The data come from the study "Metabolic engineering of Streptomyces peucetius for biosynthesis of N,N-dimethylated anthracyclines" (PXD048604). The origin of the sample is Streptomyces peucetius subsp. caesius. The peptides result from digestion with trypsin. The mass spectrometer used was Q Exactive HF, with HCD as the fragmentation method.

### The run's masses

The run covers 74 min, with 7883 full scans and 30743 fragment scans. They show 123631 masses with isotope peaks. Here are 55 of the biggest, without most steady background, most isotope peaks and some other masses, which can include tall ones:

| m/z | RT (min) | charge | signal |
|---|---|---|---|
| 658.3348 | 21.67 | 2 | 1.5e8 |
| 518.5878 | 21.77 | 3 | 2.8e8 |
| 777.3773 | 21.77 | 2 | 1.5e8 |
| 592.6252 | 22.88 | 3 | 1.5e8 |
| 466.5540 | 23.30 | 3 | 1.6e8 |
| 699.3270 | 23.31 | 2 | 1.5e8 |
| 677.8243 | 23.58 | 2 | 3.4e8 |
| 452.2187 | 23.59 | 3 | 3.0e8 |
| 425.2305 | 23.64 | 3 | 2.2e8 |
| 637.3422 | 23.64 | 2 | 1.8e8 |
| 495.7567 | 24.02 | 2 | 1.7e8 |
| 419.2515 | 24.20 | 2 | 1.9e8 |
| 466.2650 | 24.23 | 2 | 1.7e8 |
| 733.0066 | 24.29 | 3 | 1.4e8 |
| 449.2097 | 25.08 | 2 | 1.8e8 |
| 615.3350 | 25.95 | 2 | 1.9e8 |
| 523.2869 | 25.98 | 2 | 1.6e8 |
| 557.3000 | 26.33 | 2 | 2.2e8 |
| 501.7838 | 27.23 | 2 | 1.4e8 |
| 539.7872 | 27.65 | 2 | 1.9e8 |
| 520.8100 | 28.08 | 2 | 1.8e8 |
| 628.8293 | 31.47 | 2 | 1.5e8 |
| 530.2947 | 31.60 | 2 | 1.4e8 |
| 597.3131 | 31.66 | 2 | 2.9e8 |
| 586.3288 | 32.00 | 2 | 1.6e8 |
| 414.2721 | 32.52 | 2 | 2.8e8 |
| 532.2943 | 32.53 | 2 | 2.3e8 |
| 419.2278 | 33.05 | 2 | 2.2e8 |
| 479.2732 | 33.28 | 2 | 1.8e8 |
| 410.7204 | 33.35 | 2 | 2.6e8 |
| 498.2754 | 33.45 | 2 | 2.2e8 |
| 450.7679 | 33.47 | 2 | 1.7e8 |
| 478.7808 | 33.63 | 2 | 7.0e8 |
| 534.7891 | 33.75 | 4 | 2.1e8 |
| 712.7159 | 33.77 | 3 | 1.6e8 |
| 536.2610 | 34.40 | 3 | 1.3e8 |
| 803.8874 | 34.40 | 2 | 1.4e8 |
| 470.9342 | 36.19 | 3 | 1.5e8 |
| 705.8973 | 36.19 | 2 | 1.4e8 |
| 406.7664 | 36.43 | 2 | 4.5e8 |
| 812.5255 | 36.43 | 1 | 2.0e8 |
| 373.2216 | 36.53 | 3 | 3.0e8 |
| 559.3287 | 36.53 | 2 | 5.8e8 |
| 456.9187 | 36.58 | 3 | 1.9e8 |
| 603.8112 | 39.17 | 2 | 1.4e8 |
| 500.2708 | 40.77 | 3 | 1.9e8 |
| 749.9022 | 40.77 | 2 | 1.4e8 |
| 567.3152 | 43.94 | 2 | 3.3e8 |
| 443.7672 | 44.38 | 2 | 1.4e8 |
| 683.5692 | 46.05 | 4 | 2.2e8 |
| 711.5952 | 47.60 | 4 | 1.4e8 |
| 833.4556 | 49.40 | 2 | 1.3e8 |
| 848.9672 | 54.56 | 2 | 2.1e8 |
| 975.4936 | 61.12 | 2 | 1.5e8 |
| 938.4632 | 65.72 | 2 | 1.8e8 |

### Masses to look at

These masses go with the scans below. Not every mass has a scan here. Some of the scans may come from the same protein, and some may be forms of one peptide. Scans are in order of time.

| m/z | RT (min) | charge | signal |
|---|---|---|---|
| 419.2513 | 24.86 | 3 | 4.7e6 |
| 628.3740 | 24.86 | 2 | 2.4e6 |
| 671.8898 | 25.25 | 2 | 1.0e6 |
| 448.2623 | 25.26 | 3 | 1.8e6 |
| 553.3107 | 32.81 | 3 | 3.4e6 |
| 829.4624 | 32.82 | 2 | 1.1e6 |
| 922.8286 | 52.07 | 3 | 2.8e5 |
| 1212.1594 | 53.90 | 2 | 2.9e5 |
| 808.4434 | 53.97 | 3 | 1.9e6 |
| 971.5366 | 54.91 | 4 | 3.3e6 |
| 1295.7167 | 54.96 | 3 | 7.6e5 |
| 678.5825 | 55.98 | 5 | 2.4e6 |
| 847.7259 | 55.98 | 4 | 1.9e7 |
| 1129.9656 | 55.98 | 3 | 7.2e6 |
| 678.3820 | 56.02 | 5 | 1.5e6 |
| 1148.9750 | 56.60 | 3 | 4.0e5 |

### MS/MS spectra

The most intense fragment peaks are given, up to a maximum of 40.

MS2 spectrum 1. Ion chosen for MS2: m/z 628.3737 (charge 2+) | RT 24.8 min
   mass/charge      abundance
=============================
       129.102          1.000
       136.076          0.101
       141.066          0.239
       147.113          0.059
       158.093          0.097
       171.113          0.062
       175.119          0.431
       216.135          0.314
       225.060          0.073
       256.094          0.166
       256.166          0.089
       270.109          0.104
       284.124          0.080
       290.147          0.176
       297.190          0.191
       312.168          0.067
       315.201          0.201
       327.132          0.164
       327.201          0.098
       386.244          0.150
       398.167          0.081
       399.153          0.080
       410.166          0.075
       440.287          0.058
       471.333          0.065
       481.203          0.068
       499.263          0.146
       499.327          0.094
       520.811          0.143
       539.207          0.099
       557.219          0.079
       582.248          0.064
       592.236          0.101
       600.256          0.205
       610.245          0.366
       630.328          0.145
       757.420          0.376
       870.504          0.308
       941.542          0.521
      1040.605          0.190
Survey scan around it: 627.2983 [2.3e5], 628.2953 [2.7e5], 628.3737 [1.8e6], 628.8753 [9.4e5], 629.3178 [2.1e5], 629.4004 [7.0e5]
Candidates:
* SKVAIKPLEDR - confident
Annotated peaks: 175.119 y(1); 290.147 y(2); 757.420 y(6); 870.504 y(7); 941.542 y(8); 1040.605 y(9); 520.811 y(9)++; 216.135 b(2); 315.201 b(3); 386.244 b(4); 499.327 b(5); 158.093 y(1)-NH3; 297.190 b(3)-H2O; 471.333 a(5); 171.113 internal VA

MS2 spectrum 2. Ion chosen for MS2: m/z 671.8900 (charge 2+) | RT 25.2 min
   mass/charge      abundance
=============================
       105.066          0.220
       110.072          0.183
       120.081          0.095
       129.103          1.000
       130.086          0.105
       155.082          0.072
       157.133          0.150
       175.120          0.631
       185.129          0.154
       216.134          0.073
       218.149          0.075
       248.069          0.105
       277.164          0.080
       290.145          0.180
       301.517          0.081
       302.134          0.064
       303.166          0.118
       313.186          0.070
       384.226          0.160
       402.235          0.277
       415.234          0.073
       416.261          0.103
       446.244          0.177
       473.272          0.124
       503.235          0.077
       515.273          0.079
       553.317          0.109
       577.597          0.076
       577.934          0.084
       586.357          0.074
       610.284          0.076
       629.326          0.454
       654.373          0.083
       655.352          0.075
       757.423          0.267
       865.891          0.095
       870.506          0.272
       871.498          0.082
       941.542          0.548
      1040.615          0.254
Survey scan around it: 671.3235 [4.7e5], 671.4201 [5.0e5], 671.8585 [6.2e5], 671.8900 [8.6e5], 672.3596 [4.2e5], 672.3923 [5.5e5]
Against scan 1, this peptide measures about 87.03 Da heavier. The peaks in common include scan 1's y(1), y(2), y(6), y(7), y(8) and y(9). Shifted by that mass: scan 1's b(2) to 303.166 (b(3) here), b(3) to 402.235 (b(4) here), b(4) to 473.272 (b(5) here), b(5) to 586.357 (b(6) here).
Candidates:
* SSKVAIKPLEDR - confident
Annotated peaks: 175.120 y(1); 290.145 y(2); 629.326 y(5); 757.423 y(6); 870.506 y(7); 941.542 y(8); 1040.615 y(9); 303.166 b(3); 402.235 b(4); 473.272 b(5); 586.357 b(6); 384.226 b(4)-H2O; 157.133 internal AI-CO; 185.129 internal AI; 216.134 internal SK

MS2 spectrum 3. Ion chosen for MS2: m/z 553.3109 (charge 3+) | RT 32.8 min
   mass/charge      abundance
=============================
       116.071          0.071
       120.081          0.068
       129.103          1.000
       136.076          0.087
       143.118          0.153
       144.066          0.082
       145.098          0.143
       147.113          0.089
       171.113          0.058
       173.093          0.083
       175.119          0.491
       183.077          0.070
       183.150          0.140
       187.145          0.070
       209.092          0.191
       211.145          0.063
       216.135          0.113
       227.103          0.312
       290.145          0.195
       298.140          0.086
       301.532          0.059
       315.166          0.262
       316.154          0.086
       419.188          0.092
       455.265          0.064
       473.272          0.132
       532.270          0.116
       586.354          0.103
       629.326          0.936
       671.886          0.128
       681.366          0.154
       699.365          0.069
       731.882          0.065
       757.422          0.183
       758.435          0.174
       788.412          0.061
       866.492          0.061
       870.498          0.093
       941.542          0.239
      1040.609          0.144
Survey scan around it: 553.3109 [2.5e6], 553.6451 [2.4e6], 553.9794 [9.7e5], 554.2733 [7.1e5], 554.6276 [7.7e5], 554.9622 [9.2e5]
Compared with scan 2, the neutral mass is about 315.15 Da heavier. Shared peaks include that scan's y(1), y(2), y(5), y(6), y(7), y(8) and y(9). Moved by the same mass: that scan's b(5) to 788.412 (b(8) here).
Candidates:
* [Acetyl]-TTASSKVAIKPLEDR - confident
Annotated peaks: 175.119 y(1); 290.145 y(2); 419.188 y(3); 532.270 y(4); 629.326 y(5); 315.166 y(5)++; 757.422 y(6); 870.498 y(7); 941.542 y(8); 1040.609 y(9); 671.886 y(12)++; 144.066 b(1); 316.154 b(3); 788.412 b(8); 227.103 b(2)-H2O; 298.140 b(3)-H2O; 699.365 b(7)-H2O; 116.071 a(1); 143.118 internal VA-CO; 145.098 internal TA-CO; 171.113 internal VA; 173.093 internal TA; 183.150 internal PL-CO; 211.145 internal PL; 216.135 internal SK

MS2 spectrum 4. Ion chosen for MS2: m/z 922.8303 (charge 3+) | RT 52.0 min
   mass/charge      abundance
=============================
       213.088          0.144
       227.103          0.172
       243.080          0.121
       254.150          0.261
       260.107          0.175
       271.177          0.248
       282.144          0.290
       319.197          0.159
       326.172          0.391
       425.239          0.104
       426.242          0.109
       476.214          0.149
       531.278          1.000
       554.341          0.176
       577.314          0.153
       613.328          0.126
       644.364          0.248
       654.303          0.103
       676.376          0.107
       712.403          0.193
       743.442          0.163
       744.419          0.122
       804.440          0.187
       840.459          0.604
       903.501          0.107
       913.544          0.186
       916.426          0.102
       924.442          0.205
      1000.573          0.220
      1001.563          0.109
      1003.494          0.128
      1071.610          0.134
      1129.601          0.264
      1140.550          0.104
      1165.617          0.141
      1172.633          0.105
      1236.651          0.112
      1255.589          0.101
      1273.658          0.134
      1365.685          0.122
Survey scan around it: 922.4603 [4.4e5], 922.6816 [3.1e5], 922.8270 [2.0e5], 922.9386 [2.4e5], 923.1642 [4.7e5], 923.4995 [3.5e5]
Candidates:
* EDRIVVQPLDAEQTTASGLVIPDTAK - probable
Annotated peaks: 319.197 y(3); 531.278 y(5); 644.364 y(6); 743.442 y(7); 913.544 y(9); 1000.573 y(10); 1071.610 y(11); 1172.633 y(12); 613.328 b(5); 712.403 b(6); 840.459 b(7); 1165.617 b(10); 1236.651 b(11); 1365.685 b(12); 1003.494 b(19)-H2O++; 213.088 internal PD; 326.172 internal PLD; 425.239 internal VIPD

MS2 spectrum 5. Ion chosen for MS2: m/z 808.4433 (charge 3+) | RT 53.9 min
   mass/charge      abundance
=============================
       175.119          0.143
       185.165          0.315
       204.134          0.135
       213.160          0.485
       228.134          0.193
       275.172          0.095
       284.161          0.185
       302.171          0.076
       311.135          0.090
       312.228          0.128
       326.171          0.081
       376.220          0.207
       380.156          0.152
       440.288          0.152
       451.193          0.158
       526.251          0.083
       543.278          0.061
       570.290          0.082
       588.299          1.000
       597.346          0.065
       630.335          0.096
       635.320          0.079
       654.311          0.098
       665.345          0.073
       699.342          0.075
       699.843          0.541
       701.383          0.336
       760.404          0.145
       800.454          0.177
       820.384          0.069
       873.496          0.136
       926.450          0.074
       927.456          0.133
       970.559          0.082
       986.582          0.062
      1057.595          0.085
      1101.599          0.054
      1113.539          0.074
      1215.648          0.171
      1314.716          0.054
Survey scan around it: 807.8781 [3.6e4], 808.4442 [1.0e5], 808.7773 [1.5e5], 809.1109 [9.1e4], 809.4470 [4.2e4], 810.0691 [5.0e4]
Candidates: no confident match

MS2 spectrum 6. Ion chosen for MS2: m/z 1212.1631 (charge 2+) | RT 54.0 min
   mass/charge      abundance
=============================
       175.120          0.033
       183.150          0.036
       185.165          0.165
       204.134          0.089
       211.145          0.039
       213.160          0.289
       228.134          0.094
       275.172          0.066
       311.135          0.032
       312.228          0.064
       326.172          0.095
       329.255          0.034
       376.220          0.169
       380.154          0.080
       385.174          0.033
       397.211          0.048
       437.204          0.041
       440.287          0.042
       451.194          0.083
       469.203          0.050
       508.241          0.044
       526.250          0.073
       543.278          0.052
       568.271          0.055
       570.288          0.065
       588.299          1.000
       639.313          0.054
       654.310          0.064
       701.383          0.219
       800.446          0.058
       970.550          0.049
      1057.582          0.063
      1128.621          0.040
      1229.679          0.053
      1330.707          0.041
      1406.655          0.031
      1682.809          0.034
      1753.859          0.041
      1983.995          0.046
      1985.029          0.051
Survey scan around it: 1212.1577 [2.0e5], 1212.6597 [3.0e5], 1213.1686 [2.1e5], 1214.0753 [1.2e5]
Candidates: no peptide assigned

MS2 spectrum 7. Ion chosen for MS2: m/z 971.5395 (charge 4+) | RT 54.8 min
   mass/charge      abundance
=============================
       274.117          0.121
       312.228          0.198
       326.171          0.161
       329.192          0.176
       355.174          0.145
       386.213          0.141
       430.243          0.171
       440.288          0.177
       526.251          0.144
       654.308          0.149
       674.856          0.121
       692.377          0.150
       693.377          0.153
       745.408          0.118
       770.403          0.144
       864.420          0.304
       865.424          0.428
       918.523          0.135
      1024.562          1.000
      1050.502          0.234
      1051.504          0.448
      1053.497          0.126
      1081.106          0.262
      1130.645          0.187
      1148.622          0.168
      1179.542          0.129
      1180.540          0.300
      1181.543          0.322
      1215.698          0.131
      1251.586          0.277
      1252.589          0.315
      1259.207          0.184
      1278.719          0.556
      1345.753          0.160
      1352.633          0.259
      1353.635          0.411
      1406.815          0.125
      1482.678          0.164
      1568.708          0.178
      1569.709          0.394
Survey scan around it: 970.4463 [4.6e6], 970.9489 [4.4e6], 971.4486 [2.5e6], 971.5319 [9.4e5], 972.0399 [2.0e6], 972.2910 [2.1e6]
Candidates:
* IVVQPLDAEQTTASGLVIPDTAKEKPQEGVVLAVGPGR - probable
Annotated peaks: 329.192 y(3); 386.213 y(4); 1278.719 y(13); 1406.815 y(14); 918.523 y(18)++; 1024.562 y(20)++; 1081.106 y(21)++; 1130.645 y(22)++; 1215.698 y(24)++; 1259.207 y(25)++; 1148.622 y(34)+++; 312.228 b(3); 440.288 b(4); 326.171 internal PLD; 526.251 internal PLDAE; 654.308 internal PLDAEQ

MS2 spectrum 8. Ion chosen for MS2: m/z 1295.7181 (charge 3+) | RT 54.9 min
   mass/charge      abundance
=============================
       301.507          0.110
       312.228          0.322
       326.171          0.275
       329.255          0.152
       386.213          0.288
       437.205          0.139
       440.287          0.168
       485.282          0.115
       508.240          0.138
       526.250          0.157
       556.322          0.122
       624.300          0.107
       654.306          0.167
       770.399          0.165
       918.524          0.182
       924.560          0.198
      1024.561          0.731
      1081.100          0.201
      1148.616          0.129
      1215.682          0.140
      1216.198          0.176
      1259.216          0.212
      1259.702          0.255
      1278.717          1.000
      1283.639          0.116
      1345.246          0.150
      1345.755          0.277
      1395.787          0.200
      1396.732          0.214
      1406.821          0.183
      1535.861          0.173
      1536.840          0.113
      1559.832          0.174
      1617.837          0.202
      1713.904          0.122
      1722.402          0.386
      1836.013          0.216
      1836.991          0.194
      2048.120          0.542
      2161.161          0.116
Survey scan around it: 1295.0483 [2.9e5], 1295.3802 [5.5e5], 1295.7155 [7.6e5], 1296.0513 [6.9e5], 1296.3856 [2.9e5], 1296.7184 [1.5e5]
Candidates:
* IVVQPLDAEQTTASGLVIPDTAKEKPQEGVVLAVGPGR as its M+2 isotope - probable
Annotated peaks: 386.213 y(4); 485.282 y(5); 556.322 y(6); 924.560 y(10); 1278.717 y(13); 1406.821 y(14); 1535.861 y(15); 918.524 y(18)++; 1024.561 y(20)++; 2161.161 y(21); 1081.100 y(21)++; 1215.682 y(24)++; 1259.216 y(25)++; 1345.246 y(27)++; 1395.787 y(28)++; 1559.832 y(31)++; 1722.402 y(34)++; 312.228 b(3); 440.287 b(4); 1836.013 b(18); 2048.120 b(20); 1713.904 y(34)-NH3++; 326.171 internal PLD; 526.250 internal PLDAE; 654.306 internal PLDAEQ; 1345.755 y(27)++ M+1

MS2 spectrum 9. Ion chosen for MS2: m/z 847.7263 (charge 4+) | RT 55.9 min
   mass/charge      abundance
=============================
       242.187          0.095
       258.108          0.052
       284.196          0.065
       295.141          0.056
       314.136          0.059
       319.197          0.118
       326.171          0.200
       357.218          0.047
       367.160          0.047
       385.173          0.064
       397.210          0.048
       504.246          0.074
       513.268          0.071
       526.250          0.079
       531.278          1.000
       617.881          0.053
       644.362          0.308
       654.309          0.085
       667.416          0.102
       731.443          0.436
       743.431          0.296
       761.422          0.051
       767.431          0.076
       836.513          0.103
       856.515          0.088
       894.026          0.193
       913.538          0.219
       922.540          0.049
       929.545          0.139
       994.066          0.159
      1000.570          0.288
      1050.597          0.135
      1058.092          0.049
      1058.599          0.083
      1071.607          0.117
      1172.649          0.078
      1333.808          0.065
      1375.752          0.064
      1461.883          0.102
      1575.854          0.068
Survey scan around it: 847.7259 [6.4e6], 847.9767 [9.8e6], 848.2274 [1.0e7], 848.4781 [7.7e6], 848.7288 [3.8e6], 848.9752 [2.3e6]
Compared with scan 4, this peptide measures about 621.41 Da heavier. Shared peaks include that scan's y(3), y(5), y(6), y(7), y(9), y(10), y(11) and y(12). Shifted by that mass: scan 4's b(7) to 1461.883 (b(13) here).
Candidates:
* VAIKPLEDRIVVQPLDAEQTTASGLVIPDTAK - confident
Annotated peaks: 319.197 y(3); 531.278 y(5); 644.362 y(6); 743.431 y(7); 856.515 y(8); 913.538 y(9); 1000.570 y(10); 1071.607 y(11); 1172.649 y(12); 284.196 b(3); 617.881 b(11)++; 667.416 b(12)++; 1461.883 b(13); 731.443 b(13)++; 836.513 b(15)++; 894.026 b(16)++; 929.545 b(17)++; 994.066 b(18)++; 1058.092 b(19)++; 513.268 y(5)-H2O; 242.187 internal IK; 258.108 internal EQ; 314.136 internal PDT; 326.171 internal PLD; 385.173 internal PDTA; 397.210 internal PLDA; 526.250 internal PLDAE; 654.309 internal PLDAEQ; 1058.599 b(19)++ M+1

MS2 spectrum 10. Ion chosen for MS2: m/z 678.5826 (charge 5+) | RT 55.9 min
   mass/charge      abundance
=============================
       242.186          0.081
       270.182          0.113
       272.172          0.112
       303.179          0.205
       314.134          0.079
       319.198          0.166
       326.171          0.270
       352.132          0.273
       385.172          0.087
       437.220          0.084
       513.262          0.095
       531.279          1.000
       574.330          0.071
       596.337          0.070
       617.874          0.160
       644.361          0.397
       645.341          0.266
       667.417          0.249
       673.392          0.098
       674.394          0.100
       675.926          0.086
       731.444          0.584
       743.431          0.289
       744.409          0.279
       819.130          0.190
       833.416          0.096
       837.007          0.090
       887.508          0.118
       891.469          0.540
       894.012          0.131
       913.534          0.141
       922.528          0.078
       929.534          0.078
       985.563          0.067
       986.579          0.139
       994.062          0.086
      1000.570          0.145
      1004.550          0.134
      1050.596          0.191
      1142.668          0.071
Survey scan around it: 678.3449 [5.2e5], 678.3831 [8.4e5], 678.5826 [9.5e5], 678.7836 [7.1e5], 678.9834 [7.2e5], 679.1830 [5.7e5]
Candidates:
* VAIKPLEDRIVVQPLDAEQTTASGLVIPDTAK as its M+1 isotope - probable
Annotated peaks: 319.198 y(3); 531.279 y(5); 644.361 y(6); 743.431 y(7); 913.534 y(9); 1000.570 y(10); 617.874 b(11)++; 667.417 b(12)++; 731.444 b(13)++; 929.534 b(17)++; 994.062 b(18)++; 985.563 b(28)+++; 513.262 y(5)-H2O; 242.186 internal IK; 270.182 internal GLV; 314.134 internal PDT; 326.171 internal PLD; 385.172 internal PDTA

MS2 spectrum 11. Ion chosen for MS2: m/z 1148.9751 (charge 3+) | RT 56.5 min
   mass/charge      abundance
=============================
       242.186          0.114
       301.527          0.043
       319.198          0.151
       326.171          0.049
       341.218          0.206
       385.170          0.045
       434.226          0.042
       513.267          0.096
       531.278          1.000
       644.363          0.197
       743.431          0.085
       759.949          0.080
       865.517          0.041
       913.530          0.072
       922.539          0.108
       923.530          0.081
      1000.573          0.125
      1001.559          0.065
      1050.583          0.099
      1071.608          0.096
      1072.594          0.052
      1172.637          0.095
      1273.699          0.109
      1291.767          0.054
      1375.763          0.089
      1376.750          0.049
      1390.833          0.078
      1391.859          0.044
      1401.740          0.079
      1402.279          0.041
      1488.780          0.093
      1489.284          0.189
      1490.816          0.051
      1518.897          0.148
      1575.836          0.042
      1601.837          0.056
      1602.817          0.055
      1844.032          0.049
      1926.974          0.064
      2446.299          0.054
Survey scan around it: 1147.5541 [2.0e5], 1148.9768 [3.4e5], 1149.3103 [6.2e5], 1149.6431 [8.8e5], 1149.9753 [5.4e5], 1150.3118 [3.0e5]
Compared with scan 9, the neutral mass is about 57.03 Da heavier. Recurring here: that scan's y(3), y(5), y(6), y(7), y(9), y(10), y(11) and y(12). Shifted by that mass, divided by the ion's charge: that scan's b(3) to 341.218, b(13) to 1518.897, b(13)++ to 759.949, b(16)++ to 922.539.
Candidates:
* [Carbamidomethyl]-VAIKPLEDRIVVQPLDAEQTTASGLVIPDTAK - likely
Annotated peaks: 319.198 y(3); 434.226 y(4); 531.278 y(5); 644.363 y(6); 743.431 y(7); 913.530 y(9); 1000.573 y(10); 1071.608 y(11); 1172.637 y(12); 1273.699 y(13); 1401.740 y(14); 1601.837 y(16); 1926.974 y(19); 1488.780 y(28)++; 341.218 b(3); 923.530 b(8); 1291.767 b(11); 1390.833 b(12); 1518.897 b(13); 759.949 b(13)++; 1844.032 b(16); 922.539 b(16)++; 513.267 y(5)-H2O; 242.186 internal IK; 326.171 internal PLD; 385.170 internal PDTA; 1489.284 y(28)++ M+1

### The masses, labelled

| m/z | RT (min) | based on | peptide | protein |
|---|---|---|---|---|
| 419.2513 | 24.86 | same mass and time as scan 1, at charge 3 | SKVAIKPLEDR | groES |
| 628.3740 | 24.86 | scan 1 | SKVAIKPLEDR | groES |
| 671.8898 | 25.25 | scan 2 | SSKVAIKPLEDR | groES |
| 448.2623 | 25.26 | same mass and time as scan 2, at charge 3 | SSKVAIKPLEDR | groES |
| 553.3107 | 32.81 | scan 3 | [Acetyl]-TTASSKVAIKPLEDR | groES |
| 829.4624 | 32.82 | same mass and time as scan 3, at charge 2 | [Acetyl]-TTASSKVAIKPLEDR | groES |
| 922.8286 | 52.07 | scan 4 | EDRIVVQPLDAEQTTASGLVIPDTAK | groES |
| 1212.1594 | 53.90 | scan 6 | unlabelled | - |
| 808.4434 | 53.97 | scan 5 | unlabelled | - |
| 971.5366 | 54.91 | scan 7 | IVVQPLDAEQTTASGLVIPDTAKEKPQEGVVLAVGPGR | groES |
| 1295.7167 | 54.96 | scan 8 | IVVQPLDAEQTTASGLVIPDTAKEKPQEGVVLAVGPGR as its M+2 isotope | groES |
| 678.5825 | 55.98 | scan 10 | VAIKPLEDRIVVQPLDAEQTTASGLVIPDTAK as its M+1 isotope | groES |
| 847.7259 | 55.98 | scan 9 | VAIKPLEDRIVVQPLDAEQTTASGLVIPDTAK | groES |
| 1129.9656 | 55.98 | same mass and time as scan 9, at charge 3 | VAIKPLEDRIVVQPLDAEQTTASGLVIPDTAK | groES |
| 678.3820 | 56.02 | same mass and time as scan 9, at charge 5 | VAIKPLEDRIVVQPLDAEQTTASGLVIPDTAK | groES |
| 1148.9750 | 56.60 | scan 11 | [Carbamidomethyl]-VAIKPLEDRIVVQPLDAEQTTASGLVIPDTAK (uncertain) | groES, if the peptide is right |

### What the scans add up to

- Scans 1, 2, 3, 4, 7, 8, 9 and 10: 6 peptides of Co-chaperonin GroES (groES, A0ABY6IA13). These scans cover residues 2-54 of its 102 residues. Scan 11 may belong here too.